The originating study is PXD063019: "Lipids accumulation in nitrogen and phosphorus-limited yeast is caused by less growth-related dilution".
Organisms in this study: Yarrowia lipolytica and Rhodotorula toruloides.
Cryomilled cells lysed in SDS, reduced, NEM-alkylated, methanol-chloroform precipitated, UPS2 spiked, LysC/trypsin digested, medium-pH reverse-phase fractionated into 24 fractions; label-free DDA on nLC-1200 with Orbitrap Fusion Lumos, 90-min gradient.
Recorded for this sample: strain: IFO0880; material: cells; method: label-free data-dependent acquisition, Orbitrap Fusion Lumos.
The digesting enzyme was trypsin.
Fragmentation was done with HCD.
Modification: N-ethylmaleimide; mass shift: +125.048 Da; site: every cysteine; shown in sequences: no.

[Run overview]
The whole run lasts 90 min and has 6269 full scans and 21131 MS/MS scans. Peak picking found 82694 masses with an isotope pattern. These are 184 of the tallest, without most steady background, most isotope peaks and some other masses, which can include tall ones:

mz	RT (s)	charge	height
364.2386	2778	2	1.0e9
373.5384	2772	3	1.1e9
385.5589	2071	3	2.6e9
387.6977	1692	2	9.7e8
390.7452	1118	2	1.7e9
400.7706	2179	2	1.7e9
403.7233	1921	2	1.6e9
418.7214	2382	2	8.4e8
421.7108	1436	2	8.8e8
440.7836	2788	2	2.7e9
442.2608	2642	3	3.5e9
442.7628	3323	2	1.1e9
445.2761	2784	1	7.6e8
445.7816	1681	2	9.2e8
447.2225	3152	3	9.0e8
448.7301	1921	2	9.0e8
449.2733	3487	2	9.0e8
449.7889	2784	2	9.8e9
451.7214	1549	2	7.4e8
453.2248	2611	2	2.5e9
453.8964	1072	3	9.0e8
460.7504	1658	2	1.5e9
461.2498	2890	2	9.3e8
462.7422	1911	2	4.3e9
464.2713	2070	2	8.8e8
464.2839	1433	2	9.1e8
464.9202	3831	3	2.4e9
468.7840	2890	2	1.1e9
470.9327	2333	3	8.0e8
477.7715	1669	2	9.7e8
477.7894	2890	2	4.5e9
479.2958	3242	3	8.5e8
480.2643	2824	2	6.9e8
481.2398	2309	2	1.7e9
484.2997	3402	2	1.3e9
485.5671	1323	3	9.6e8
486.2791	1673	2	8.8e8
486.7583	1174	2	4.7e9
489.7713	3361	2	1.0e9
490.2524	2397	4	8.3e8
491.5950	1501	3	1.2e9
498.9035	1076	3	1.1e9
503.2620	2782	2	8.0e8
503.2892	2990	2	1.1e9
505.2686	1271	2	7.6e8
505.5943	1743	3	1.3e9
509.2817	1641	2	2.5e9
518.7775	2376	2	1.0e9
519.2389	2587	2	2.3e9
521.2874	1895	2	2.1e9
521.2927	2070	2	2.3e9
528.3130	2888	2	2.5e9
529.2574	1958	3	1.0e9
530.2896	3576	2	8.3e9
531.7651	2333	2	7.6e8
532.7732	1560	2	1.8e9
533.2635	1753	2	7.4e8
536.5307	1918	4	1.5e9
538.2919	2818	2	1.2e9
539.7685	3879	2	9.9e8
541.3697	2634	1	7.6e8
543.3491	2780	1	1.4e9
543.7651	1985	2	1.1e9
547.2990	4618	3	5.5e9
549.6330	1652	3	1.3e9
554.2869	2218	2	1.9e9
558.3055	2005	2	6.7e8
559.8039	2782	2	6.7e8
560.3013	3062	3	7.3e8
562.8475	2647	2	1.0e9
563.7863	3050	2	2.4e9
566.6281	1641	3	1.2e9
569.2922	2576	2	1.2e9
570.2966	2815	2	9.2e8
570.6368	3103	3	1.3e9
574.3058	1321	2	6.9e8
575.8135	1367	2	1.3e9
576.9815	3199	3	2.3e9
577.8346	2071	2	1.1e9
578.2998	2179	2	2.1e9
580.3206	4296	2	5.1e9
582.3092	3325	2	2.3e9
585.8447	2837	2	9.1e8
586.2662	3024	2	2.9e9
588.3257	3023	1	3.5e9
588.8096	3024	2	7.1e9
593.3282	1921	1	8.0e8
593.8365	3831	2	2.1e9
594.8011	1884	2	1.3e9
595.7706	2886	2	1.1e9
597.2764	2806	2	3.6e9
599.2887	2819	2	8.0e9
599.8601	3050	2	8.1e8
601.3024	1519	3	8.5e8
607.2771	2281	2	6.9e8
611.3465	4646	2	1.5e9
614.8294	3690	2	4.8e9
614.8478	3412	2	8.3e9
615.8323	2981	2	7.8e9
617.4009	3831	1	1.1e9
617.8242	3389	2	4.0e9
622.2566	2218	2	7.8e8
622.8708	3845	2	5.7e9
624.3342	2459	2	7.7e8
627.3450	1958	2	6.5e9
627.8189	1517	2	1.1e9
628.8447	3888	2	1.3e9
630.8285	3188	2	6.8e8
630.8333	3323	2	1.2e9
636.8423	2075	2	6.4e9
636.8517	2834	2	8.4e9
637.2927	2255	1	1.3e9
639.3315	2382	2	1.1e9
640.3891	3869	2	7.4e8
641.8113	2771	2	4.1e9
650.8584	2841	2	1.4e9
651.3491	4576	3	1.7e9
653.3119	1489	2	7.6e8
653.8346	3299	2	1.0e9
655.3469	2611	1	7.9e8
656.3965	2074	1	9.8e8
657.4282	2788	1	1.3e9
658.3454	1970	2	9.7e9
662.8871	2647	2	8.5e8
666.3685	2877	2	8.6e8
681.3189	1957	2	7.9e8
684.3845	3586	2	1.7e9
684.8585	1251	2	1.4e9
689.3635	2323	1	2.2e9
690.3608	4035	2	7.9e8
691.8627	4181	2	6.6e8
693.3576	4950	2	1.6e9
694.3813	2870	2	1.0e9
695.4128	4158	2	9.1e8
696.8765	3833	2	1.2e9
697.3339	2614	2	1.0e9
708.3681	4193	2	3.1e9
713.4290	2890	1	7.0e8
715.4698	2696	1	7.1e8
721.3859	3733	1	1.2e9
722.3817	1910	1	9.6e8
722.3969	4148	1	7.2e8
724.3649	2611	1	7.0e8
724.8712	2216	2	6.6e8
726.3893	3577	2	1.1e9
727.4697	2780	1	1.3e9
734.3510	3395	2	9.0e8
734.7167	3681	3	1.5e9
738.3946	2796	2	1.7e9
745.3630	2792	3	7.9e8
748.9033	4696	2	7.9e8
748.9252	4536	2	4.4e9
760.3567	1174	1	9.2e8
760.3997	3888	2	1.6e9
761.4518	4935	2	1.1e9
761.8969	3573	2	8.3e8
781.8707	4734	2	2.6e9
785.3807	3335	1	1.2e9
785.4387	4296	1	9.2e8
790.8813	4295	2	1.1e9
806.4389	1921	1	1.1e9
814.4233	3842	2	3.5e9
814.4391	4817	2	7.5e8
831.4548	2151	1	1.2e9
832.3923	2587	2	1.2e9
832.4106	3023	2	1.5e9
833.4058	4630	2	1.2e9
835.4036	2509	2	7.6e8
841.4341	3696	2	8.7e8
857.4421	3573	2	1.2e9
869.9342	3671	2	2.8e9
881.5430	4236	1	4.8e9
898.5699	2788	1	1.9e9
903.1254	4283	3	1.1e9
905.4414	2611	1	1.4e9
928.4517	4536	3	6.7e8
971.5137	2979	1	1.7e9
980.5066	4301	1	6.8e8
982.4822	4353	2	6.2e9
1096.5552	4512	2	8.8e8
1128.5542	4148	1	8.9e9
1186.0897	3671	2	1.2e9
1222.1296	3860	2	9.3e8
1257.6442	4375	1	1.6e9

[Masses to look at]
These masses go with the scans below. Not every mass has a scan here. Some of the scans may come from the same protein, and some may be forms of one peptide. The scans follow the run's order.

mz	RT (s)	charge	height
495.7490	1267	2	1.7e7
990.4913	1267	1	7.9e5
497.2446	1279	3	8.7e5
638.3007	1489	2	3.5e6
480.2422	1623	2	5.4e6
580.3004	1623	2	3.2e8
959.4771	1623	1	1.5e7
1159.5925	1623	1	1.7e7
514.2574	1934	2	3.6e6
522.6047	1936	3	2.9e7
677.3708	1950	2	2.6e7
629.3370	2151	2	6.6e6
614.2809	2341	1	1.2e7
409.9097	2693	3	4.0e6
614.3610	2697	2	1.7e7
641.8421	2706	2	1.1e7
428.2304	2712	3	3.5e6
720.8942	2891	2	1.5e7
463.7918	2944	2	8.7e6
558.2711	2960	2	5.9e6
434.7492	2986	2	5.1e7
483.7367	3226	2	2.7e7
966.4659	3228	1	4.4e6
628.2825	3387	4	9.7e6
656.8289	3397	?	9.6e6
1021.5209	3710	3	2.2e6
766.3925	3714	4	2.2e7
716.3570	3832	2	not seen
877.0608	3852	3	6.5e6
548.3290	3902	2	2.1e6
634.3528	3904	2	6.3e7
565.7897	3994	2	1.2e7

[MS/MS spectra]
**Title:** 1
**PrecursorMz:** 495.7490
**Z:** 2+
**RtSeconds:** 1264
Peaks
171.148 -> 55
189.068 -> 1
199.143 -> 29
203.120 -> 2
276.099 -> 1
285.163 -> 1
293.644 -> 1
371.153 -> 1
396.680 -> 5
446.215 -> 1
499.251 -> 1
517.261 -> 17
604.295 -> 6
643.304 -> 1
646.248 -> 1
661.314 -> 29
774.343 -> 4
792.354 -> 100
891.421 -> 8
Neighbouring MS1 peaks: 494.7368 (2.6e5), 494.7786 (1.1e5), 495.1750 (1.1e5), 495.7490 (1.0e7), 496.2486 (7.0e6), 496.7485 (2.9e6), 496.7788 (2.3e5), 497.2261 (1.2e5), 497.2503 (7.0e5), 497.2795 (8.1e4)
Putative peptide: VVMGSPGSEK (confidence 0.99)
Source protein: BY PROTMAP: gi|472585803|gb|EMS23345.1| inosine/uridine-preferring nucleoside hydrolase [Rhodosporidium toruloides NP11] gi|647395803|emb|CDR37513.1| RHTO0S02e15830g1_1 [Rhodosporidium toruloides] (FGENESH: predicted gene_5.8, A0A0K3CDE1)
Interpreted peaks: y8 792.35; a2 171.15; b2 199.14; y7 661.31; y5 517.26; y9 891.42; y6 604.30; y8 2+ 396.68; y8-H2O 774.34; y9 2+ 446.22; y6-H2O 2+ 293.64; y5-H2O 499.25; internal MG 189.07; internal PGSE 371.15; internal MGS 276.10; y7-H2O 643.30

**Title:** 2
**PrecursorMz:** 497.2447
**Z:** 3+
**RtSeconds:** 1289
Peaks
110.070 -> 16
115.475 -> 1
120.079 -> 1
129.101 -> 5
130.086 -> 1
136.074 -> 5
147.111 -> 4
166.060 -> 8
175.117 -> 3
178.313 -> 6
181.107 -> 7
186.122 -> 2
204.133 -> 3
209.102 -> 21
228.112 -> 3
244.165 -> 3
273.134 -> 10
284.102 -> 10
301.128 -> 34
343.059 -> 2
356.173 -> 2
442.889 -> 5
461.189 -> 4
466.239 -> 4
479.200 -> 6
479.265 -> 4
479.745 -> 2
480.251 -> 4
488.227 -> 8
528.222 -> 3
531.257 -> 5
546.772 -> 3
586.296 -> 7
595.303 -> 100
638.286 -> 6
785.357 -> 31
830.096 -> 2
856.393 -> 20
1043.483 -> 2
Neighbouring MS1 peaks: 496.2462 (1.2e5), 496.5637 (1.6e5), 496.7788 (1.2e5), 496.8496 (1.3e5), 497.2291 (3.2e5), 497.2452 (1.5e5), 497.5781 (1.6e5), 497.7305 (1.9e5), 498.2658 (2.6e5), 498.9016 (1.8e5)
Putative peptide: no reliable match

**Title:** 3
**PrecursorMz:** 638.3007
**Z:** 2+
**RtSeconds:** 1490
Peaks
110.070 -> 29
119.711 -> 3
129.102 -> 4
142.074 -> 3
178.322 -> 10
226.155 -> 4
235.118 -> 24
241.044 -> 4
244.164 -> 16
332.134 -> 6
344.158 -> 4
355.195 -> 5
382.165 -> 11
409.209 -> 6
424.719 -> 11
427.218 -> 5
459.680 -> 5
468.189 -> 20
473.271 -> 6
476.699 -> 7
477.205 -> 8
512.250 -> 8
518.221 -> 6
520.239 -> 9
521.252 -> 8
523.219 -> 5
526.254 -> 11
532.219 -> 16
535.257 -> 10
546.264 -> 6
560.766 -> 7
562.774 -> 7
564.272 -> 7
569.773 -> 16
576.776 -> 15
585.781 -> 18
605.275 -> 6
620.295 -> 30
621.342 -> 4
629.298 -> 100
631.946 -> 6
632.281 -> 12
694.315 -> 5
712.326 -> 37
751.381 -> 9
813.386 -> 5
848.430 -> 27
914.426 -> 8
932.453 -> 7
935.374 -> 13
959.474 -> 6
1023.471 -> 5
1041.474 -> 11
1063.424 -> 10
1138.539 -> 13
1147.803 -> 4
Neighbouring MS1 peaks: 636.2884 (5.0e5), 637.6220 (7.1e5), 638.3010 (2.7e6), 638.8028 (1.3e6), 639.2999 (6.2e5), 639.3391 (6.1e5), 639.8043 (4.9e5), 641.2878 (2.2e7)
Putative peptide: HPDLTPPSSHTS (confidence 0.99)
Source protein: BY PROTMAP: gi|472585803|gb|EMS23345.1| inosine/uridine-preferring nucleoside hydrolase [Rhodosporidium toruloides NP11] gi|647395803|emb|CDR37513.1| RHTO0S02e15830g1_1 [Rhodosporidium toruloides] (FGENESH: predicted gene_5.8, A0A0K3CDE1)
Interpreted peaks: p-H2O 2+ 629.30; y7 712.33; imm(H) 110.07; b2 235.12; b11 2+ 585.78; y11 2+ 569.77; b11-H2O 2+ 576.78; y11 1138.54; b10-H2O 2+ 526.25; y10 1041.47; b10 2+ 535.26; y10-H2O 2+ 512.25; b9-H2O 914.43; y10 2+ 521.25; b9 932.45; b5 564.27; y11-H2O 2+ 560.77; b5-H2O 546.26; b3-H2O 332.13; y5 518.22; y10-H2O 1023.47; y8 813.39; internal PDLT 427.22; y7-H2O 694.32; y3 344.16

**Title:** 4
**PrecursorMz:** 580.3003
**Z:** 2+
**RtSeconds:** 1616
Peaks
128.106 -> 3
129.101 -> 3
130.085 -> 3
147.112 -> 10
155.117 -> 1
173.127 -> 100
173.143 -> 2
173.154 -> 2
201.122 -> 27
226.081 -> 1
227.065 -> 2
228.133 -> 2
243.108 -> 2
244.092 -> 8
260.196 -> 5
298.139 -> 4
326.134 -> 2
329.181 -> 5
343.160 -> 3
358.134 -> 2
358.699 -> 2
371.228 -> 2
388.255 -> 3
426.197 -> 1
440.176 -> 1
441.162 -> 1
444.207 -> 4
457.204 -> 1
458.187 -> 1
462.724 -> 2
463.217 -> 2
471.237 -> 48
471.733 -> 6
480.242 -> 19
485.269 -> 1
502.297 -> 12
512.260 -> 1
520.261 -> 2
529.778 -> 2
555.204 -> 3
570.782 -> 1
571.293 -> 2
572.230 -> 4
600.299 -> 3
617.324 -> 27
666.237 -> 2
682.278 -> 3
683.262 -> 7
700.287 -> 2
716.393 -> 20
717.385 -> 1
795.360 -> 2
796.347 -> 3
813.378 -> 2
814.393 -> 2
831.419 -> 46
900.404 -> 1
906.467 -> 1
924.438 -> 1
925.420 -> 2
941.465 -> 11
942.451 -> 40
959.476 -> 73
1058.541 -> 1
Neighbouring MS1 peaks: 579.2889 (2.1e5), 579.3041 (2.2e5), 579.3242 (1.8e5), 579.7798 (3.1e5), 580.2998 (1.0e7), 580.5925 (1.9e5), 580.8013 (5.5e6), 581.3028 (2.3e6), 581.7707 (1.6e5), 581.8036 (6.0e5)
Putative peptide: TVQDVDNQIK (confidence 0.99)
Source protein: Nuclear segregation protein Bfr1 (FGENESH: predicted gene_11.119, A0A0K3CM39)
Interpreted peaks: a2 173.13; y8 959.48; y8-H2O 2+ 471.24; y7 831.42; y8-NH3 942.45; y5 617.32; b2 201.12; y6 716.39; y8 2+ 480.24; y4 502.30; y8-H2O 941.47; y1 147.11; internal QD 244.09; y8-NH3 2+ 471.73; b3 329.18; y2 260.20; b4 444.21; y1-H2O 129.10; y3 388.26; internal VQD 343.16; y5-NH3 600.30; y1-NH3 130.09; internal VQ 228.13; internal DNQ 358.13; y6 2+ 358.70; y3-NH3 371.23; y7-NH3 814.39; y9 2+ 529.78; p-H2O 2+ 571.29; internal NQ 243.11; b4-H2O 426.20; internal QDVD 458.19; y9 1058.54; b8 900.40; y4-NH3 485.27; internal VDNQ 457.20

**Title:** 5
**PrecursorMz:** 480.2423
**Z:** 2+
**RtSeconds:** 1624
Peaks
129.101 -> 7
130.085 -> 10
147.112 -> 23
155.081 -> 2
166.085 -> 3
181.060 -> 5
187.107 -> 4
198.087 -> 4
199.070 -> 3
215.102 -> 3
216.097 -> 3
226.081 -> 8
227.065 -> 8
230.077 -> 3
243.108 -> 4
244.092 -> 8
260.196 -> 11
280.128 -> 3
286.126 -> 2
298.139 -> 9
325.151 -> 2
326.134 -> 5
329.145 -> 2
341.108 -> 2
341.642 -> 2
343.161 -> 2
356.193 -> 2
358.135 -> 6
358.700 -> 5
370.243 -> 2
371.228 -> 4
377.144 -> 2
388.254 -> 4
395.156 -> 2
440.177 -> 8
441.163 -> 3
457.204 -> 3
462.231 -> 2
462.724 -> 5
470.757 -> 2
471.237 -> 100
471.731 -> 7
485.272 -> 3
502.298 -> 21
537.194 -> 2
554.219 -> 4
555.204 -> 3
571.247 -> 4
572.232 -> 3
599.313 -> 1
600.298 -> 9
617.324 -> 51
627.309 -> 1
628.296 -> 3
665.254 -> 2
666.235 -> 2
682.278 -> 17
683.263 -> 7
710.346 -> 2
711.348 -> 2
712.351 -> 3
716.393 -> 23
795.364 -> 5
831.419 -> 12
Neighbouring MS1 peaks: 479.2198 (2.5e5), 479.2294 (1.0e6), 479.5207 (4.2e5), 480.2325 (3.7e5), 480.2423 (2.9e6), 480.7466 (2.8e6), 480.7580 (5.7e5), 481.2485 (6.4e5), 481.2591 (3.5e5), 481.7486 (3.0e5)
Relative to scan 4, the neutral mass is about 200.12 Da lighter. The two peak together, so the shorter may have broken off the longer in the ion source. Shared peaks include scan 4's y1, y2, y3, y4, y5, y6, y6 2+ and y7. Moved by the same mass: scan 4's b4 to 244.09 (b2 here).
Putative peptide: QDVDNQIK (confidence 0.99)
Source protein: Nuclear segregation protein Bfr1 (FGENESH: predicted gene_11.119, A0A0K3CM39)
Interpreted peaks: p-H2O 2+ 471.24; y5 617.32; y1 147.11; y6 716.39; y4 502.30; b6-H2O 682.28; y7 831.42; y2 260.20; y1-NH3 130.09; y5-NH3 600.30; b2-H2O 226.08; b2-NH3 227.07; b4-H2O 440.18; b2 244.09; y1-H2O 129.10; p-NH3 2+ 471.73; b6-NH3 683.26; internal DNQ 358.14; b7-H2O 795.36; y6 2+ 358.70; b3-NH3 326.13; b5-H2O 554.22; y3-NH3 371.23; internal DV-CO 187.11; internal NQ 243.11; y3 388.25; y4-NH3 485.27; b5-NH3 555.20; internal DV 215.10; internal VDNQ 457.20; a2 216.10; b5 572.23; b4-NH3 441.16; internal DN 230.08; b3-H2O 325.15; y3-H2O 370.24; internal NQI 356.19; b3 343.16; internal VDN 329.15; y5-H2O 599.31

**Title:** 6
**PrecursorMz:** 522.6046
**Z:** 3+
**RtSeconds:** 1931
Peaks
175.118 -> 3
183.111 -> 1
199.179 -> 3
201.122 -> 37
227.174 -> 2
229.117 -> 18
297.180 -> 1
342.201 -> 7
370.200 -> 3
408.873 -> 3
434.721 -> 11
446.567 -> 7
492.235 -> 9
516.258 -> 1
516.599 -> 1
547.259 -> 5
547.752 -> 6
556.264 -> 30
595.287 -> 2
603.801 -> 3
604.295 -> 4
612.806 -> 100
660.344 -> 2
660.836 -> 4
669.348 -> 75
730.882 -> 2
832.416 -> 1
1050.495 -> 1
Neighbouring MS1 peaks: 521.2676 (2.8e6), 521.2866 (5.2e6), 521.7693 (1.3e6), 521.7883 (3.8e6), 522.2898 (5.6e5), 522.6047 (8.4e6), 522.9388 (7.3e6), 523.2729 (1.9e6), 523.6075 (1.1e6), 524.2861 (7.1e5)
Putative peptide: DLILQDEHSPSRR (confidence 0.99)
Source protein: Man1-Src1p-C-terminal domain-domain containing protein (FGENESH: predicted gene_7.45, A0A0K3CDL7)
Interpreted peaks: y10 2+ 612.81; y11 2+ 669.35; a2 201.12; y9 2+ 556.26; b2 229.12; y7 2+ 434.72; y8 2+ 492.24; y11 3+ 446.57; b3 342.20; y9-NH3 2+ 547.75; y9-H2O 2+ 547.26; y10-NH3 2+ 604.30; y11-NH3 2+ 660.84; internal LI-CO 199.18; y10 3+ 408.87; y1 175.12; y10-H2O 2+ 603.80; y6 2+ 370.20; y11-H2O 2+ 660.34; internal LI 227.17; p-H2O 3+ 516.60

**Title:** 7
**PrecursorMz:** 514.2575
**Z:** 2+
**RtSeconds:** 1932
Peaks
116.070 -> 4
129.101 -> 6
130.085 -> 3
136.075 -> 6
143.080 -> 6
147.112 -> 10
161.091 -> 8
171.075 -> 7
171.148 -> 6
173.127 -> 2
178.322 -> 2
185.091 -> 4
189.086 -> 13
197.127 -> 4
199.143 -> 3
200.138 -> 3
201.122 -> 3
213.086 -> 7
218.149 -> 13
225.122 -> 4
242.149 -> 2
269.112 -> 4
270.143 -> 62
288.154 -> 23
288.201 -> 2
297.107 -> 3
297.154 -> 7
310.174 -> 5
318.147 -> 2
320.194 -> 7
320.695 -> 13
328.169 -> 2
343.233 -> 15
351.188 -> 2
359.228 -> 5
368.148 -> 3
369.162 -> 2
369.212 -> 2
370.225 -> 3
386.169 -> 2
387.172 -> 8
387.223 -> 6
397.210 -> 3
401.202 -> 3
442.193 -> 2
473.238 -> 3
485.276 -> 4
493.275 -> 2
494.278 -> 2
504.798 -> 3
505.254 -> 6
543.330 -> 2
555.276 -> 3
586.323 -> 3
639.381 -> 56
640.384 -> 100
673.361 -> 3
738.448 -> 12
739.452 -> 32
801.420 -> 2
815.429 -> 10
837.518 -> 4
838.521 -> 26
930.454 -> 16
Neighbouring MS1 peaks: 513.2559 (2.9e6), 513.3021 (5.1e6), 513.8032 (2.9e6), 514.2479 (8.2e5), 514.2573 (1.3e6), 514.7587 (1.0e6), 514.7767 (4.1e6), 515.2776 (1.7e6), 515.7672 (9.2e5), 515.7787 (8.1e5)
Putative peptide: PDTQLYYK (confidence 0.85)
Source protein: TLC domain-domain containing protein (AAT19DRAFT_15168, A0A2T0A6F5)
Interpreted peaks: y7 930.45; y6 815.43; y1 147.11; b2 213.09; p-H2O 2+ 505.25; y1-H2O 129.10; imm(Y) 136.08; y2 310.17; a2 185.09; y4 586.32; y3 473.24; y1-NH3 130.09; b5 555.28; b4 442.19

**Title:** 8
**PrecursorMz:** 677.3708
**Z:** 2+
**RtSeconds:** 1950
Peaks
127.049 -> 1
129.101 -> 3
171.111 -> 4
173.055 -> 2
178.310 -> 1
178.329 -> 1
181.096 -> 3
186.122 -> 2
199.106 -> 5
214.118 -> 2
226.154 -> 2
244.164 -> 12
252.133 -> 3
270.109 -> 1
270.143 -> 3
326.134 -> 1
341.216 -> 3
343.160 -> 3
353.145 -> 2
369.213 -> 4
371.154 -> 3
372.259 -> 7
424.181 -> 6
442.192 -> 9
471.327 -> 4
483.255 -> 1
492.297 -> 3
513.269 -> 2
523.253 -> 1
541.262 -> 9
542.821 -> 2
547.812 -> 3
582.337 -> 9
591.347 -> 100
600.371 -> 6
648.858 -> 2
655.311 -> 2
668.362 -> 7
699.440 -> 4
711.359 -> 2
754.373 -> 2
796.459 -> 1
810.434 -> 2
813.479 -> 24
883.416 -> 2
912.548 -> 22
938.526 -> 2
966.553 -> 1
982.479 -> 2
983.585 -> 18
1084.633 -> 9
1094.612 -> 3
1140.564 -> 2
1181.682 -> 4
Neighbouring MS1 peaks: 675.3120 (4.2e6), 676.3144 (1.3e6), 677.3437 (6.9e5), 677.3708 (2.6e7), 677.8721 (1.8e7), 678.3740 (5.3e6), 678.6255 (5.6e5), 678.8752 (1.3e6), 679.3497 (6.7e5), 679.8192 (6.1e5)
Putative peptide: GDPTAVNVEVKPK (confidence 0.99)
Source protein: Nuclear segregation protein Bfr1 (FGENESH: predicted gene_11.119, A0A0K3CM39)
Interpreted peaks: y11 2+ 591.35; y7 813.48; y8 912.55; y9 983.59; y2 244.16; b5 442.19; y11-H2O 2+ 582.34; b6 541.26; y10 1084.63; p-H2O 2+ 668.36; y3 372.26; y5 600.37; b5-H2O 424.18; internal PT 199.11; internal AV 171.11; y11 1181.68; y4 471.33; y6 699.44; internal PTAV 369.21; internal PTA 270.14; internal PT-H2O 181.10; a4 343.16; b4 371.15; y9 2+ 492.30; y1-H2O 129.10; y6-H2O 2+ 341.22; internal PTA-H2O 252.13; y10 2+ 542.82; b4-H2O 353.15; b10 982.48; y12 2+ 648.86; y2-H2O 226.15; b8 754.37; internal VN-CO 186.12; b9 883.42; b2 173.06; a6 513.27; internal VN 214.12; b7 655.31; b3 270.11; b6-H2O 523.25; y7-NH3 796.46; internal PTAVN 483.26; y9-NH3 966.55

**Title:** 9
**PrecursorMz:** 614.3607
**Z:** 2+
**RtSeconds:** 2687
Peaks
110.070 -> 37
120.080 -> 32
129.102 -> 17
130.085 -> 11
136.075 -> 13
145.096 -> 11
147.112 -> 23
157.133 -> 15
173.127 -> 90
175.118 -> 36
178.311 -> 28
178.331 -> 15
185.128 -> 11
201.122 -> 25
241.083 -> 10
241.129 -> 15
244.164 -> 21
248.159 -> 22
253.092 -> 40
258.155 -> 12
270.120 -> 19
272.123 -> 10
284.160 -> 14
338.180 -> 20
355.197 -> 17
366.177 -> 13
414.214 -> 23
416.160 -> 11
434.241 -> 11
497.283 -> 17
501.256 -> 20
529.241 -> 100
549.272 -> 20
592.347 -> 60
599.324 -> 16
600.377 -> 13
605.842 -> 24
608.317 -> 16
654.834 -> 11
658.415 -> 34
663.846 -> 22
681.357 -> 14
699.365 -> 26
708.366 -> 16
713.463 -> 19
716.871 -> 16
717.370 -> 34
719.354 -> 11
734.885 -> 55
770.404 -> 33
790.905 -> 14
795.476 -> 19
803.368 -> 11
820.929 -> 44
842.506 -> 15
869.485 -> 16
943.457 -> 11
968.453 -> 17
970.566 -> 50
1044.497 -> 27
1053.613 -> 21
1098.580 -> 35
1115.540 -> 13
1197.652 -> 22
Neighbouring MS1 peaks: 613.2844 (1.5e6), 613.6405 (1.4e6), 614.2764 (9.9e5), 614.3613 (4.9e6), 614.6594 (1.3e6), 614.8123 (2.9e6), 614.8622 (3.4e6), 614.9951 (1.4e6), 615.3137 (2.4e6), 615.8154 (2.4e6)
Putative peptide: TRQELLAGLAR (confidence 0.90)
Source protein: Protein-serine/threonine kinase (FGENESH: predicted gene_5.182, A0A0K3CHW4)
Interpreted peaks: y9 970.57; y1 175.12; p-NH3 2+ 605.84; b10 1053.61; y7 713.46; b8 869.49; y8 842.51; b2-NH3 241.13; y6 600.38; b2 258.16

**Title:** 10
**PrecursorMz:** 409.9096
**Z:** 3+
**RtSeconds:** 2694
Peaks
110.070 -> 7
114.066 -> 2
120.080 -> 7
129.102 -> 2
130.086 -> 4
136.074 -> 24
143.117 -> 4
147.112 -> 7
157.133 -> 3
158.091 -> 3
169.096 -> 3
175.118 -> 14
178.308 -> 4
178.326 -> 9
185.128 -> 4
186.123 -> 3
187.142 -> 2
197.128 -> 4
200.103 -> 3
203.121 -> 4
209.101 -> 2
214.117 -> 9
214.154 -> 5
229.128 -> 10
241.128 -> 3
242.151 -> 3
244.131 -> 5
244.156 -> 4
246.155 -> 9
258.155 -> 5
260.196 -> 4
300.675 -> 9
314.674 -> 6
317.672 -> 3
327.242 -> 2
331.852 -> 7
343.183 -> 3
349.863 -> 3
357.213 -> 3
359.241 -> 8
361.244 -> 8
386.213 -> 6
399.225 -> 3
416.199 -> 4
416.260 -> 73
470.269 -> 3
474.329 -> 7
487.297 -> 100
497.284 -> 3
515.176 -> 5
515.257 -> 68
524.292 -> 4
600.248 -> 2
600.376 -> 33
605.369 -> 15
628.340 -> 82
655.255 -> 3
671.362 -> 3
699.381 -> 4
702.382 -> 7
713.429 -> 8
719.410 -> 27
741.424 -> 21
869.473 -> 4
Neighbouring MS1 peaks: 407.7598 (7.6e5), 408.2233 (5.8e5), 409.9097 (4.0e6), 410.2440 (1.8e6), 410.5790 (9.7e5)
The same neutral mass as scan 9, at another charge and at about the same time. Recurring here: that scan's b2, b8, y1 and y6.
Putative peptide: TRQELLAGLAR (confidence 0.99)
Source protein: Protein-serine/threonine kinase (FGENESH: predicted gene_5.182, A0A0K3CHW4)
Interpreted peaks: y5 487.30; b5 628.34; y4 416.26; b4 515.26; y6 600.38; b6 741.42; y1 175.12; y2-NH3 229.13; y2 246.16; y3 359.24; a6 713.43; b5 2+ 314.67; b3 386.21; b2 258.16; internal LA 185.13; y5 2+ 244.16; b8 869.47; y5-NH3 470.27; internal LAG 242.15; internal LA-CO 157.13; b2-NH3 241.13; y1-NH3 158.09

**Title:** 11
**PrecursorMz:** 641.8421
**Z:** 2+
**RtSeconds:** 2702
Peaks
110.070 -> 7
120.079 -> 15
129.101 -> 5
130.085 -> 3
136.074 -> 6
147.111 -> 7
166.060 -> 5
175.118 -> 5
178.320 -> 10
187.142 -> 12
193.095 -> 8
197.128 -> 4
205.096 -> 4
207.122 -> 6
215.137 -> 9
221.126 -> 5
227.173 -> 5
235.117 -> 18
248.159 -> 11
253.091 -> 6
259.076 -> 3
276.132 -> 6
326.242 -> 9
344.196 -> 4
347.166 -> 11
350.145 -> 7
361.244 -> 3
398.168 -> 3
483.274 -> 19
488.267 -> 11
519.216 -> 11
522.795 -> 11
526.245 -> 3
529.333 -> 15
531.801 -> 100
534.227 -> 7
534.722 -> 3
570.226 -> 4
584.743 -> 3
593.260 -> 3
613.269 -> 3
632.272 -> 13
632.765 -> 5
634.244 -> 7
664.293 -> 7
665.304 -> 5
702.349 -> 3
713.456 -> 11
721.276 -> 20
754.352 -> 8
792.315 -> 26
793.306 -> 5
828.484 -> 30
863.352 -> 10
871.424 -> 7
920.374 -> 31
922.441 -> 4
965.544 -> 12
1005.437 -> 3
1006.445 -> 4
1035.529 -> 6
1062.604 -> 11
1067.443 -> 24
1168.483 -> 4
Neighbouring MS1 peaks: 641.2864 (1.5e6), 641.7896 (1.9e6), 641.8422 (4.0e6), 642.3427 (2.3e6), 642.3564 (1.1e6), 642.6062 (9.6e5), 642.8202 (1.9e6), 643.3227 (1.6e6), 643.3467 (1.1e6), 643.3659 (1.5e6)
Putative peptide: GYPHDALPALTK (confidence 0.99)
Source protein: TLC domain-domain containing protein (AAT19DRAFT_15168, A0A2T0A6F5)
Interpreted peaks: y10 2+ 531.80; y8 828.48; y9 2+ 483.27; internal PH 235.12; y5 529.33; y9 965.54; y10-H2O 2+ 522.80; y7 713.46; y10 1062.60; y2 248.16; a2 193.10; b7 754.35; internal PHD 350.15; imm(H) 110.07; y1 147.11; b10 1035.53; imm(Y) 136.07; internal HD 253.09; internal PH-CO 207.12; y1-H2O 129.10; b9 922.44; b5 570.23; y3 361.24; y1-NH3 130.09
Probably co-isolated: ITFGAASDGDGDR [z=2] - y1 175.12; b2 215.14; y3 347.17; y5 519.22; y6 634.24; y7 721.28; y8 792.32; y9 863.35; y10 920.37; y11 1067.44; y12 1168.48

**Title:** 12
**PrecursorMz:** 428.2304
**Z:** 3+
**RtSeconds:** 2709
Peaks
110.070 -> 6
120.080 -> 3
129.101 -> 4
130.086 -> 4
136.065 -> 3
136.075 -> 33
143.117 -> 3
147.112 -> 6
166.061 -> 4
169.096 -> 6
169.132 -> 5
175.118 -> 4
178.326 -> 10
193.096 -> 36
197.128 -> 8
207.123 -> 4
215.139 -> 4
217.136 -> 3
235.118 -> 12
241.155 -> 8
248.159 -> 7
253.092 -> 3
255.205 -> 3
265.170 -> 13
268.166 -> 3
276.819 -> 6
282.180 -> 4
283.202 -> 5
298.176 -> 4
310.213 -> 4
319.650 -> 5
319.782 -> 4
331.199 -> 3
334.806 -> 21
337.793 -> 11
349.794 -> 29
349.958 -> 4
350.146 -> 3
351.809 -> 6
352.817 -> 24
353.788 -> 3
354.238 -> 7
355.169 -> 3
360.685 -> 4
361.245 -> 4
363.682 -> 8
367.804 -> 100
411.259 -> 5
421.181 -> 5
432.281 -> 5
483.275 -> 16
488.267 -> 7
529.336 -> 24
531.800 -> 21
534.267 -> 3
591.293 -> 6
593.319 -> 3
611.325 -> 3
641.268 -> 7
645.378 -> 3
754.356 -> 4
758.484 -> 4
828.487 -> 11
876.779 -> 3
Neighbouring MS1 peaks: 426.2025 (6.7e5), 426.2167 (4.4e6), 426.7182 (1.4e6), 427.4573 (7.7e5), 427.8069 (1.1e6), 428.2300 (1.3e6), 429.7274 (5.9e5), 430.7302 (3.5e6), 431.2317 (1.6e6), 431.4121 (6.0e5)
The same neutral mass as scan 11, in a different charge state and at about the same time. The peaks in common include scan 11's b7, y1, y2, y3, y5, y8, y9 2+ and y10 2+.
Putative peptide: GYPHDALPALTK (confidence 0.99)
Source protein: TLC domain-domain containing protein (AAT19DRAFT_15168, A0A2T0A6F5)
Interpreted peaks: a2 193.10; imm(Y) 136.08; y5 529.34; y10 2+ 531.80; y9 2+ 483.28; y5 2+ 265.17; y8 828.49; b6 641.27; y2 248.16; y1 147.11; imm(H) 110.07; internal PHDA 421.18; y4 432.28; y1-H2O 129.10; internal ALP 282.18; y1-NH3 130.09; b7 754.36; y3 361.25; internal PHDAL 534.27; internal PHD 350.15

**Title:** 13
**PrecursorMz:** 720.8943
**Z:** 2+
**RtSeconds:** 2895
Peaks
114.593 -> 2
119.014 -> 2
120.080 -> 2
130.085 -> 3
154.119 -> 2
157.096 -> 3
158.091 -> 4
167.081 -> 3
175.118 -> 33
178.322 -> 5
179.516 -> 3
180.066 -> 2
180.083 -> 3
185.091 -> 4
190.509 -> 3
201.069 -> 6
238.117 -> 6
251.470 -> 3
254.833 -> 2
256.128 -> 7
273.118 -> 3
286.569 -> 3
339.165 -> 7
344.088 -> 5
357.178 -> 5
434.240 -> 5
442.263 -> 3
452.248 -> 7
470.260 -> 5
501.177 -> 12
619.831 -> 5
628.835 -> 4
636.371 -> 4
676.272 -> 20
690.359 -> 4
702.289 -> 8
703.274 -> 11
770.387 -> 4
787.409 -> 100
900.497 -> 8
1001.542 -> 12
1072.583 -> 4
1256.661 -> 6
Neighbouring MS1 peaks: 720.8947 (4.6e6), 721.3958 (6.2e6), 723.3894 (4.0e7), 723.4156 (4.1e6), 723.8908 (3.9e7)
Putative peptide: LAPSATLPPPSYAR (confidence 0.99)
Source protein: Protein kinase-like domain-containing protein (FGENESH: predicted gene_13.101, A0A0K3CPN3)
Interpreted peaks: y7 787.41; y1 175.12; y9 1001.54; y8 900.50; internal APS 256.13; internal APS-H2O 238.12; y12 1256.66; internal PSATL 470.26; y12-H2O 2+ 619.83; internal PSAT 357.18; internal PS 185.09; y7-NH3 770.39; y6 690.36; y12 2+ 628.84; y1-NH3 158.09; y10 1072.58; b7-H2O 636.37; internal PS-H2O 167.08; internal PS-CO 157.10

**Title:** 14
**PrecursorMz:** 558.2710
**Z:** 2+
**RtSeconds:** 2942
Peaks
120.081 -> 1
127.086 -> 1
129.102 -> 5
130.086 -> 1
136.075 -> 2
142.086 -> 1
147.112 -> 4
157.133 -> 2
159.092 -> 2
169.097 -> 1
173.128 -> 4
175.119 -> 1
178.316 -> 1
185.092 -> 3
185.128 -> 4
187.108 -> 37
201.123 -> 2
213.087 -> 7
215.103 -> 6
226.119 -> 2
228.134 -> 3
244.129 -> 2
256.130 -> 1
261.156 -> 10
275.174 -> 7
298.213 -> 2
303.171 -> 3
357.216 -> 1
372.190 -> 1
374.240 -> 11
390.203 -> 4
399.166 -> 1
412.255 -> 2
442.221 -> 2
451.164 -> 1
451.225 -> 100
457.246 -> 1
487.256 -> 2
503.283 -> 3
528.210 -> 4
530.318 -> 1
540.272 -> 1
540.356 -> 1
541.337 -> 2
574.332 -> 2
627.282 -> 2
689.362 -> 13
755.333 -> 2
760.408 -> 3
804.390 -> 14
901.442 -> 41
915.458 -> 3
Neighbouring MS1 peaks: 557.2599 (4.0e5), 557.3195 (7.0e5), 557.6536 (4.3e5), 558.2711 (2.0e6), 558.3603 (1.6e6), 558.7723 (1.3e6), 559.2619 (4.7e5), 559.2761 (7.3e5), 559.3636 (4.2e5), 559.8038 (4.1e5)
Putative peptide: DVPDWEVGAK (confidence 0.99)
Source protein: NADH dehydrogenase [ubiquinone] 1 alpha subcomplex subunit 13 (FGENESH: predicted gene_8.268, A0A0K3CIT1)
Interpreted peaks: y8 2+ 451.23; y8 901.44; a2 187.11; y7 804.39; y6 689.36; y4 374.24; y3 275.17; internal PD 213.09; b2 215.10; y1-H2O 129.10; internal PDWE 528.21; y1 147.11; y5 503.28; internal PD-CO 185.09; internal VGA 228.13; y2-NH3 201.12; y8-H2O 2+ 442.22; internal PDWEV 627.28; imm(W) 159.09; internal PDW 399.17; y1-NH3 130.09; y4-NH3 357.22

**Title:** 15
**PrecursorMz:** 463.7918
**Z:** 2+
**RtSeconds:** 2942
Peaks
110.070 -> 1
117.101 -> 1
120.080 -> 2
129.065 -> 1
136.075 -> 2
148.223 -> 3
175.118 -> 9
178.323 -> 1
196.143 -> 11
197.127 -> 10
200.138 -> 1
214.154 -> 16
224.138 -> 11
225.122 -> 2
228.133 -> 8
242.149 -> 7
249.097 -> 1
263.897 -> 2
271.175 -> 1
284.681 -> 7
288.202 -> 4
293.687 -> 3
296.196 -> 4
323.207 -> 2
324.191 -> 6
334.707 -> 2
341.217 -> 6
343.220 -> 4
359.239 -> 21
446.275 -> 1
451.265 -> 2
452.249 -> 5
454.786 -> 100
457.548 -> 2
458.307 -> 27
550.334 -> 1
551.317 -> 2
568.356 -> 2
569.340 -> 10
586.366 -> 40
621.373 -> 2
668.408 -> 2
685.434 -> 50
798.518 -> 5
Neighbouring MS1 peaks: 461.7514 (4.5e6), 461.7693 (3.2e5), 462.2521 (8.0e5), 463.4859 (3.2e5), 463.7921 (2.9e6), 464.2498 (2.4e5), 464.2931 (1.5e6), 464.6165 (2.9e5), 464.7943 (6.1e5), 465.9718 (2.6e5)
Putative peptide: QLVQVALR (confidence 0.99)
Source protein: Man1-Src1p-C-terminal domain-domain containing protein (FGENESH: predicted gene_7.45, A0A0K3CDL7)
Interpreted peaks: p-H2O 2+ 454.79; y6 685.43; y5 586.37; y4 458.31; y3 359.24; a2 214.15; b2-H2O 224.14; y5-NH3 569.34; y1 175.12; internal VQ 228.13; b2 242.15; b3-NH3 324.19; b3 341.22; b4-NH3 452.25; y7 798.52; y2 288.20; y6 2+ 343.22; y5 2+ 293.69; b3-H2O 323.21; b4-H2O 451.27; b2-NH3 225.12; b5-NH3 551.32; y6-NH3 2+ 334.71; b6-H2O 621.37; y6-NH3 668.41; y2-NH3 271.18; b5-H2O 550.33; internal VQ-CO 200.14

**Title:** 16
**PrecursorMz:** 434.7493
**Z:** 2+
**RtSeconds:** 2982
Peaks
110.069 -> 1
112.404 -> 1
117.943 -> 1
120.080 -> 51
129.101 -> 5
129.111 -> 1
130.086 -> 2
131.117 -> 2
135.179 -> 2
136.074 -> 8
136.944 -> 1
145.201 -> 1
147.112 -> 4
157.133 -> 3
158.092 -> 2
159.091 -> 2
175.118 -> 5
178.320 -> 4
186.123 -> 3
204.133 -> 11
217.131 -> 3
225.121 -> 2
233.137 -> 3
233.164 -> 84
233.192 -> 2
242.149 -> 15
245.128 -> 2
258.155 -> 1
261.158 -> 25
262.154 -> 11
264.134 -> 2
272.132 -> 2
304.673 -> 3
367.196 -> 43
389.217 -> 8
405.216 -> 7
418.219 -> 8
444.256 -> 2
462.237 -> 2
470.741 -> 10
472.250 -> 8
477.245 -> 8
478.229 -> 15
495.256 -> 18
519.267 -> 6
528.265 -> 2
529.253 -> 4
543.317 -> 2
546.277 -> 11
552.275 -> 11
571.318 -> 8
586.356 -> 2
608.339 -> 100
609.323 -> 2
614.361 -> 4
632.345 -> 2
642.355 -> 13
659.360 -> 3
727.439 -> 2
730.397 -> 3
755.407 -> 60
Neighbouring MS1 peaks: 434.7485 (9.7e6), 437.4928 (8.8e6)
Putative peptide: LFLQYGK (confidence 0.95)
Source protein: DNA-directed RNA polymerase subunit (FGENESH: predicted gene_6.88, A0A0K3CFM9)
Interpreted peaks: y5 608.34; a2 233.16; y6 755.41; imm(F) 120.08; y3 367.20; b2 261.16; y4 495.26; y4-NH3 478.23; internal LQ 242.15; y2 204.13; y4-H2O 477.25; imm(Y) 136.07; internal FLQ 389.22; y1-H2O 129.10; y1 147.11; y5 2+ 304.67; y2-H2O 186.12; y1-NH3 130.09; internal LQYG 462.24

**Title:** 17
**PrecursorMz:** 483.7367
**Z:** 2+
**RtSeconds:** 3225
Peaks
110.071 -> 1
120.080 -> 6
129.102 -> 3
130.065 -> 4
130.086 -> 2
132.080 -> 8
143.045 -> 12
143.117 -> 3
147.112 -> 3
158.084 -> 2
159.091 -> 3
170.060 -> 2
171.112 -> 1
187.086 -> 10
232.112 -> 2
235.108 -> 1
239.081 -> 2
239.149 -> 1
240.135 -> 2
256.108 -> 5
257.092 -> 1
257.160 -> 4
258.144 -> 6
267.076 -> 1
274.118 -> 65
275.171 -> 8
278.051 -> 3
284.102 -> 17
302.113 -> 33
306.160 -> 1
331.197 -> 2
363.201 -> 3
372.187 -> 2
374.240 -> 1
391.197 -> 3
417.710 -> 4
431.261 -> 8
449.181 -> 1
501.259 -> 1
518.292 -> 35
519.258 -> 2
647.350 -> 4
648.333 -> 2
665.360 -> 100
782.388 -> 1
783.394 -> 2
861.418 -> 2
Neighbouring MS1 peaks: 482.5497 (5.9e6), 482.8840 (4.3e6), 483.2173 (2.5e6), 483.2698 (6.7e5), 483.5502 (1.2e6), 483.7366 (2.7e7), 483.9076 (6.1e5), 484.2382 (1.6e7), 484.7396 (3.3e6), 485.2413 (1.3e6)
Putative peptide: DWFSGVQK (confidence 0.99)
Source protein: DNA-directed RNA polymerase subunit (FGENESH: predicted gene_6.88, A0A0K3CFM9)
Interpreted peaks: y6 665.36; a2 274.12; y5 518.29; b2 302.11; b2-H2O 284.10; y4 431.26; y2 275.17; y2-NH3 258.14; imm(F) 120.08; y2-H2O 257.16; y7-NH3 2+ 417.71; y6-H2O 647.35; y1-H2O 129.10; y1 147.11; internal FSGV 391.20; imm(W) 159.09; y6-NH3 648.33; y1-NH3 130.09; internal SGVQ 372.19; b3 449.18; y3 374.24; internal FS 235.11

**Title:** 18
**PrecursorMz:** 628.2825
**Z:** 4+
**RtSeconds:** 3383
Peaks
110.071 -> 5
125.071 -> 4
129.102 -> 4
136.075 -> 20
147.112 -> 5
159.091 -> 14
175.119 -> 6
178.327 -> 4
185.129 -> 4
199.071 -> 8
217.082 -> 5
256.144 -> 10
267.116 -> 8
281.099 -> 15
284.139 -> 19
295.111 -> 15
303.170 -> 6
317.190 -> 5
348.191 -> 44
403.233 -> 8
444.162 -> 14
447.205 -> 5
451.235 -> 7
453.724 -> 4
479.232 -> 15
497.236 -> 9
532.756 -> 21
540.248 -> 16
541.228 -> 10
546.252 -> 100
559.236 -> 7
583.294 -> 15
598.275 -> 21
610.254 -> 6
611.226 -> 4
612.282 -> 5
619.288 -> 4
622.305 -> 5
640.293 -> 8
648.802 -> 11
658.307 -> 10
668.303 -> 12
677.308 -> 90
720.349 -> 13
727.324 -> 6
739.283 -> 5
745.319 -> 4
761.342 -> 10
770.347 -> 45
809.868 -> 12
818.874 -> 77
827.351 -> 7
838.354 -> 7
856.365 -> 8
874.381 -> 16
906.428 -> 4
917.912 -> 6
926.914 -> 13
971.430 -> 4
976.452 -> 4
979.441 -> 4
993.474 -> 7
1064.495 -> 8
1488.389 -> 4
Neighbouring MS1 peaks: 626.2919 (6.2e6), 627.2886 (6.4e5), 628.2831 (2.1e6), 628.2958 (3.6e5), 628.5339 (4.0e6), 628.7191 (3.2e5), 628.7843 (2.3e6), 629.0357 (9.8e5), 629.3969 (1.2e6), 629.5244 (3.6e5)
Putative peptide: VGDEGTVSEPWGTMASWHHEAAR (confidence 0.99)
Source protein: Uncharacterized protein (AAT19DRAFT_11599, A0A2S9ZW11)
Interpreted peaks: y14 3+ 546.25; y12 2+ 677.31; y14 2+ 818.87; y13 2+ 770.35; y9 2+ 532.76; y10 2+ 598.28; internal PW 284.14; b9 874.38; y5 583.29; imm(W) 159.09; y6 720.35; y16 2+ 926.91; y14-H2O 2+ 809.87; y12-H2O 2+ 668.30; y11 2+ 648.80; y13-H2O 2+ 761.34; b6-H2O 541.23; internal PW-CO 256.14; b7 658.31; y8 2+ 497.24; b7-H2O 640.29; internal SE-H2O 199.07; b9-H2O 856.37; y9 1064.50; b6 559.24; y8 993.47; y16-H2O 2+ 917.91; y1 175.12; b8-H2O 727.32; y3 317.19; imm(H) 110.07; internal SE 217.08; b10 971.43; y7 2+ 453.72; a2 129.10; y7 906.43; y17 2+ 976.45

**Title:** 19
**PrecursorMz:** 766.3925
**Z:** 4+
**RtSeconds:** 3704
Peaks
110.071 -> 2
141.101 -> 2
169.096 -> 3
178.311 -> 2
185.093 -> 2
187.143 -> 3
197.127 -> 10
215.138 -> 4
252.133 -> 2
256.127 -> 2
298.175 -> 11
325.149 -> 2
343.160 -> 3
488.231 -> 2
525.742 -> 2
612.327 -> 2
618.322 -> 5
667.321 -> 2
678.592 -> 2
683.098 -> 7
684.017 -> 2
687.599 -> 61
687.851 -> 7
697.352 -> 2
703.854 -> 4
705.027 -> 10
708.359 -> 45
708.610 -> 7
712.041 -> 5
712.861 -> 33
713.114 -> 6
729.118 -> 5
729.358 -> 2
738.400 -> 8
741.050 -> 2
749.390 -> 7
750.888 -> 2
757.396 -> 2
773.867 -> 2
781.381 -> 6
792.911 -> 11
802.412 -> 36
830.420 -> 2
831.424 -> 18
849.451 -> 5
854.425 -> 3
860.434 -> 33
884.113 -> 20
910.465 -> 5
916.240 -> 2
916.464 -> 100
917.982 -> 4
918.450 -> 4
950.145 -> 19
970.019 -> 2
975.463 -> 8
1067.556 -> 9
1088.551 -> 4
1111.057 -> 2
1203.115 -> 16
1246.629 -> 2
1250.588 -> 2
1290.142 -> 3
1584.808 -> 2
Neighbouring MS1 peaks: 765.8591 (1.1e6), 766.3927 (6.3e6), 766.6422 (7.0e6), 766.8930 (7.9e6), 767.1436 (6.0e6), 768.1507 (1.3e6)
Putative peptide: ITTPASSPSSPTTHISPQALLGHYASSPTR (confidence 0.99)
Source protein: Protein-serine/threonine kinase (FGENESH: predicted gene_5.182, A0A0K3CHW4)
Interpreted peaks: y27 3+ 916.46; y27 4+ 687.60; y23 3+ 802.41; y28 4+ 712.86; y25 3+ 860.43; y26 3+ 884.11; y28 3+ 950.15; y24 3+ 831.42; y23 2+ 1203.12; b3-H2O 298.18; y15 2+ 792.91; b2-H2O 197.13; y20 2+ 1067.56; y9 975.46; y27 4+ M+1 687.85; y14 2+ 749.39; y7 781.38; y28 4+ M+1 713.11; y16 2+ 849.45; y6 618.32; y20 3+ 712.04; b2 215.14; y10 1088.55; y8 918.45; y17 2+ 917.98; y25 2+ 1290.14; a2 187.14; internal PASS 343.16; internal PA 169.10; y21 3+ 741.05; internal PA-CO 141.10; y17 3+ 612.33; internal PAS 256.13; imm(H) 110.07; internal SP 185.09; y15 1584.81; y24 2+ 1246.63; y9 2+ 488.23

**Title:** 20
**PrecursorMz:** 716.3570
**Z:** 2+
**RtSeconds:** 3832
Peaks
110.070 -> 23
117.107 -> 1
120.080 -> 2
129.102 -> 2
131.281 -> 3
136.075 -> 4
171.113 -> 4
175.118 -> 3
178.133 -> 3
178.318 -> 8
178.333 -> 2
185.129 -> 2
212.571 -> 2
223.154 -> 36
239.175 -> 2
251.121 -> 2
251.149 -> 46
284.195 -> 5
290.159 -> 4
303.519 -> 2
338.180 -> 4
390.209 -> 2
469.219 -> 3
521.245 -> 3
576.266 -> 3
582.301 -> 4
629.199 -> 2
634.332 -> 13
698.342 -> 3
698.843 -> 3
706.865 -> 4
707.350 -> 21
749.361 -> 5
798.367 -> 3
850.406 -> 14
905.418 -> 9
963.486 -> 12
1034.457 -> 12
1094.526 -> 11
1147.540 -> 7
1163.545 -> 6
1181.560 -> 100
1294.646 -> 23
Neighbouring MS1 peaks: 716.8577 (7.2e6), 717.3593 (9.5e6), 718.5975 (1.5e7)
Putative peptide: HLSMLTDIMTNR (confidence 0.99)
Source protein: DNA-directed RNA polymerase subunit (FGENESH: predicted gene_6.88, A0A0K3CFM9)
Interpreted peaks: y10 1181.56; b2 251.15; a2 223.15; imm(H) 110.07; y11 1294.65; p-H2O 2+ 707.35; y7 850.41; y5 634.33; y8 963.49; y9 1094.53; y10-H2O 1163.55; y6 749.36; b3 338.18; b5 582.30; b7 798.37; y4 521.25; b4 469.22; y1 175.12; y3 390.21

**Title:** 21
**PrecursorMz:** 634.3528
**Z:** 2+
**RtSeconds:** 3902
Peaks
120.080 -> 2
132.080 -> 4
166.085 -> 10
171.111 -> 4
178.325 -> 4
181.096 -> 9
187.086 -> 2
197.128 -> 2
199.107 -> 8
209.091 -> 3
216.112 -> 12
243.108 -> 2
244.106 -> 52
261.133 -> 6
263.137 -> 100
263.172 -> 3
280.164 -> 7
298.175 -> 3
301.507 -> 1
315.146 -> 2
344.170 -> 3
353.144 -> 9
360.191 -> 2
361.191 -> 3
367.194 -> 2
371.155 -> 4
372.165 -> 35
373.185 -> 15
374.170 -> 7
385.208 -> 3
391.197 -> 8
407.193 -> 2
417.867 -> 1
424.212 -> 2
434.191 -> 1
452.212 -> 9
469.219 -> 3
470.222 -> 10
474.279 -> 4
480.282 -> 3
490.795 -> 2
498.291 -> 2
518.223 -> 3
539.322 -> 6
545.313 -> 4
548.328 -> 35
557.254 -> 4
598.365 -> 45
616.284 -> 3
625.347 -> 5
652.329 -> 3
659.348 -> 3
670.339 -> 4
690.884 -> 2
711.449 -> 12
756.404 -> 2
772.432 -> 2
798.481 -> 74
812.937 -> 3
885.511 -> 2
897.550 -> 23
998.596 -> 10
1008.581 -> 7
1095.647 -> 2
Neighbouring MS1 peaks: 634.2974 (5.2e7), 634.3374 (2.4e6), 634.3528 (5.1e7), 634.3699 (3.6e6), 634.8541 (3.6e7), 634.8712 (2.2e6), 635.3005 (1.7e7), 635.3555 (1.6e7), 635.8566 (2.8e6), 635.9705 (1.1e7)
Putative peptide: GDPTVSLPVNLR (confidence 0.99)
Source protein: DNA-directed RNA polymerase subunit (FGENESH: predicted gene_6.88, A0A0K3CFM9)
Interpreted peaks: y7 798.48; y5 598.37; y10 2+ 548.33; y8 897.55; y6 711.45; b5 470.22; y9 998.60; b5-H2O 452.21; internal PT-H2O 181.10; b4-H2O 353.14; internal PT 199.11; internal PTV-H2O 280.16; y10-H2O 2+ 539.32; p-H2O 2+ 625.35; b4 371.16; b7 670.34; internal PT-CO 171.11; b6 557.25; internal PTVS 385.21; internal PTV 298.18; b7-H2O 652.33; y10 1095.65; internal PTVSL 498.29; internal PV 197.13; y9-H2O 2+ 490.80

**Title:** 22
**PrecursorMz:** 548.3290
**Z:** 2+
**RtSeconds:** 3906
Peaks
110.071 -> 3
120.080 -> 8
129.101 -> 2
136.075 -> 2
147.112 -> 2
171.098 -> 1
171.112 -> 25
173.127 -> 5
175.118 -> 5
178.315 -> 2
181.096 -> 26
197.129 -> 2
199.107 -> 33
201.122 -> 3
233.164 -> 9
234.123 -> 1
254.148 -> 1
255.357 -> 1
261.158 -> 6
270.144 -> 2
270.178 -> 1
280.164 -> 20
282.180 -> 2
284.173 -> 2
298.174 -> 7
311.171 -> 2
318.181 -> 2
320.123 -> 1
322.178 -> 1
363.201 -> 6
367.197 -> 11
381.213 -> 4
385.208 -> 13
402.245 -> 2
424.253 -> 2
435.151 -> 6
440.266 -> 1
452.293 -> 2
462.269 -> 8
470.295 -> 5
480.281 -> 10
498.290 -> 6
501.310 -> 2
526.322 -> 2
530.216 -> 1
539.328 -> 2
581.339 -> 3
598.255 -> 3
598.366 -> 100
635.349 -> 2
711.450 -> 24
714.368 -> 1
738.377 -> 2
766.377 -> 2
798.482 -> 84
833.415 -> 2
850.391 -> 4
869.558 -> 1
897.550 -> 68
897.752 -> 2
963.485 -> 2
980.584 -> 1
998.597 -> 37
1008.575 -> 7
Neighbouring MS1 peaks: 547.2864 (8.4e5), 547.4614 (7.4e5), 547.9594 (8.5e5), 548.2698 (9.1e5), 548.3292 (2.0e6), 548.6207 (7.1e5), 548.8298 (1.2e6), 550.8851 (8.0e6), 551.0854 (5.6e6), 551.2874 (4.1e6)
Against scan 21, this peptide measures about 172.05 Da lighter. Shared peaks include that scan's y5, y6, y7, y8 and y9. Moved by the same mass: that scan's b4 to 199.11 (b2 here), b5 to 298.17 (b3 here), b6 to 385.21 (b4 here), b7 to 498.29 (b5 here).
Putative peptide: PTVSLPVNLR (confidence 0.99)
Source protein: DNA-directed RNA polymerase subunit (FGENESH: predicted gene_6.88, A0A0K3CFM9)
Interpreted peaks: y5 598.37; y7 798.48; y8 897.55; y9 998.60; b2 199.11; b2-H2O 181.10; a2 171.11; y6 711.45; b3-H2O 280.16; b4 385.21; b4-H2O 367.20; b5-H2O 480.28; b3 298.17; b5 498.29; internal TV-CO 173.13; y1 175.12; a5 470.30; y5-NH3 581.34; internal TV 201.12; internal PVN 311.17; y3 402.25; p-H2O 2+ 539.33; y4 501.31; internal LPVN 424.25; internal PV 197.13; y9-H2O 980.58; a3 270.18

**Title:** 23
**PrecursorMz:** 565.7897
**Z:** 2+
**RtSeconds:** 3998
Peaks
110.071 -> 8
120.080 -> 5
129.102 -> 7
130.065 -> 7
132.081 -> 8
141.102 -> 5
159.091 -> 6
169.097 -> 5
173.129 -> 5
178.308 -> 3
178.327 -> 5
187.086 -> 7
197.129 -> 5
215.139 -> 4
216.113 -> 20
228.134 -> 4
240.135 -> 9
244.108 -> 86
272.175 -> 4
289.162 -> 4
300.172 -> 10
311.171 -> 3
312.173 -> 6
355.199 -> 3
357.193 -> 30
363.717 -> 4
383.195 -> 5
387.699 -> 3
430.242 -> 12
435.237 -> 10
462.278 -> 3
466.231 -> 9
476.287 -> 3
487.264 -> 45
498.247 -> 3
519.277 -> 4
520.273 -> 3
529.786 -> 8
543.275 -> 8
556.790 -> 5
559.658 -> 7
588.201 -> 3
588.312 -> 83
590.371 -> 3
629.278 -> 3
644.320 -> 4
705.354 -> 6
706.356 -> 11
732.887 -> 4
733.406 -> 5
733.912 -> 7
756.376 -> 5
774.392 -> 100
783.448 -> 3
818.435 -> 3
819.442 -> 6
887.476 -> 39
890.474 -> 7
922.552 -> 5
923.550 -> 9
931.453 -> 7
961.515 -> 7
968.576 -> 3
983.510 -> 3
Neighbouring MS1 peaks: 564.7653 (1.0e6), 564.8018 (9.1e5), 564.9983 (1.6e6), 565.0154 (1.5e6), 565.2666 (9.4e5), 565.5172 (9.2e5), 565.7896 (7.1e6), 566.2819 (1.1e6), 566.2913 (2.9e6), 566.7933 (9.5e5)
Putative peptide: GWLWTGPTGR (confidence 0.99)
Source protein: Man1-Src1p-C-terminal domain-domain containing protein (FGENESH: predicted gene_7.45, A0A0K3CDL7)
Interpreted peaks: y7 774.39; b2 244.11; y6 588.31; y5 487.26; y8 887.48; b3 357.19; a2 216.11; y4 430.24; y8-H2O 2+ 435.24; internal WL 300.17; b4 543.28; imm(W) 159.09; p-H2O 2+ 556.79; y7-H2O 756.38; internal WL-CO 272.18; b5 644.32; y7 2+ 387.70

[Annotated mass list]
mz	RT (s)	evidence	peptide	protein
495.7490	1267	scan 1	VVMGSPGSEK	BY PROTMAP: gi|472585803|gb|EMS23345.1| inosine/uridine-preferring nucleoside hydrolase [Rhodosporidium toruloides NP11] gi|647395803|emb|CDR37513.1| RHTO0S02e15830g1_1 [Rhodosporidium toruloides] (A0A0K3CDE1)
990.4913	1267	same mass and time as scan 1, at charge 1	VVMGSPGSEK	BY PROTMAP: gi|472585803|gb|EMS23345.1| inosine/uridine-preferring nucleoside hydrolase [Rhodosporidium toruloides NP11] gi|647395803|emb|CDR37513.1| RHTO0S02e15830g1_1 [Rhodosporidium toruloides] (A0A0K3CDE1)
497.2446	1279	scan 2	unknown	-
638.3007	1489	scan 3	HPDLTPPSSHTS	BY PROTMAP: gi|472585803|gb|EMS23345.1| inosine/uridine-preferring nucleoside hydrolase [Rhodosporidium toruloides NP11] gi|647395803|emb|CDR37513.1| RHTO0S02e15830g1_1 [Rhodosporidium toruloides] (A0A0K3CDE1)
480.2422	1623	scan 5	QDVDNQIK	Nuclear segregation protein Bfr1 (A0A0K3CM39)
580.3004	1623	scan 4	TVQDVDNQIK	Nuclear segregation protein Bfr1 (A0A0K3CM39)
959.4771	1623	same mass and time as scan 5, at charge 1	QDVDNQIK	Nuclear segregation protein Bfr1 (A0A0K3CM39)
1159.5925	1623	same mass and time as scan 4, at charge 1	TVQDVDNQIK	Nuclear segregation protein Bfr1 (A0A0K3CM39)
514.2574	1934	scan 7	PDTQLYYK	TLC domain-domain containing protein (A0A2T0A6F5)
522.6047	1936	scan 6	DLILQDEHSPSRR	Man1-Src1p-C-terminal domain-domain containing protein (A0A0K3CDL7)
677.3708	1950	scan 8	GDPTAVNVEVKPK	Nuclear segregation protein Bfr1 (A0A0K3CM39)
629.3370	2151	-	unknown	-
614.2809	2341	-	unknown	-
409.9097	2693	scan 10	TRQELLAGLAR	Protein-serine/threonine kinase (A0A0K3CHW4)
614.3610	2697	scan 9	TRQELLAGLAR	Protein-serine/threonine kinase (A0A0K3CHW4)
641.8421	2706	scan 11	GYPHDALPALTK	TLC domain-domain containing protein (A0A2T0A6F5)
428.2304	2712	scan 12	GYPHDALPALTK	TLC domain-domain containing protein (A0A2T0A6F5)
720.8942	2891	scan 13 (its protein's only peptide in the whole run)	LAPSATLPPPSYAR	Protein kinase-like domain-containing protein (A0A0K3CPN3) (rests on one peptide)
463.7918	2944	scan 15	QLVQVALR	Man1-Src1p-C-terminal domain-domain containing protein (A0A0K3CDL7)
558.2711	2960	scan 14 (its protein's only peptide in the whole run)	DVPDWEVGAK	NADH dehydrogenase [ubiquinone] 1 alpha subcomplex subunit 13 (A0A0K3CIT1) (rests on one peptide)
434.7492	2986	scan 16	LFLQYGK	DNA-directed RNA polymerase subunit (A0A0K3CFM9)
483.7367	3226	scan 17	DWFSGVQK	DNA-directed RNA polymerase subunit (A0A0K3CFM9)
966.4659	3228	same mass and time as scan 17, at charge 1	DWFSGVQK	DNA-directed RNA polymerase subunit (A0A0K3CFM9)
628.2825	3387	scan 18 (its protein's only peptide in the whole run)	VGDEGTVSEPWGTMASWHHEAAR	Uncharacterized protein (A0A2S9ZW11) (rests on one peptide)
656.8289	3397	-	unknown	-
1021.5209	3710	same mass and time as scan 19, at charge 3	ITTPASSPSSPTTHISPQALLGHYASSPTR	Protein-serine/threonine kinase (A0A0K3CHW4)
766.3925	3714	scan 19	ITTPASSPSSPTTHISPQALLGHYASSPTR	Protein-serine/threonine kinase (A0A0K3CHW4)
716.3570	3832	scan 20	HLSMLTDIMTNR	DNA-directed RNA polymerase subunit (A0A0K3CFM9)
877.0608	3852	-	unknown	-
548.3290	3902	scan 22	PTVSLPVNLR	DNA-directed RNA polymerase subunit (A0A0K3CFM9)
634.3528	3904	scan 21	GDPTVSLPVNLR	DNA-directed RNA polymerase subunit (A0A0K3CFM9)
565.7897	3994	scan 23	GWLWTGPTGR	Man1-Src1p-C-terminal domain-domain containing protein (A0A0K3CDL7)

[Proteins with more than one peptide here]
- Scans 1 and 3: 2 peptides of BY PROTMAP: gi|472585803|gb|EMS23345.1| inosine/uridine-preferring nucleoside hydrolase [Rhodosporidium toruloides NP11] gi|647395803|emb|CDR37513.1| RHTO0S02e15830g1_1 [Rhodosporidium toruloides] (FGENESH: predicted gene_5.8, A0A0K3CDE1). These scans cover residues 126-137 and 424-433 of its 448 residues.
- Scans 4, 5 and 8: 3 peptides of Nuclear segregation protein Bfr1 (FGENESH: predicted gene_11.119, A0A0K3CM39). These scans cover residues 38-50 and 155-164 of its 560 residues.
- Scans 6, 15 and 23: 3 peptides of Man1-Src1p-C-terminal domain-domain containing protein (FGENESH: predicted gene_7.45, A0A0K3CDL7). These scans cover residues 752-759, 787-799 and 830-839 of its 875 residues.
- Scans 7, 11 and 12: 2 peptides of TLC domain-domain containing protein (AAT19DRAFT_15168, A0A2T0A6F5). These scans cover residues 90-97 and 179-190 of its 404 residues.
- Scans 9, 10 and 19: 2 peptides of Protein-serine/threonine kinase (FGENESH: predicted gene_5.182, A0A0K3CHW4). These scans cover residues 31-60 and 87-97 of its 510 residues.
- Scans 16, 17, 20, 21 and 22: 5 peptides of DNA-directed RNA polymerase subunit (FGENESH: predicted gene_6.88, A0A0K3CFM9). These scans cover residues 192-198, 656-663, 962-973 and 1383-1394 of its 1766 residues.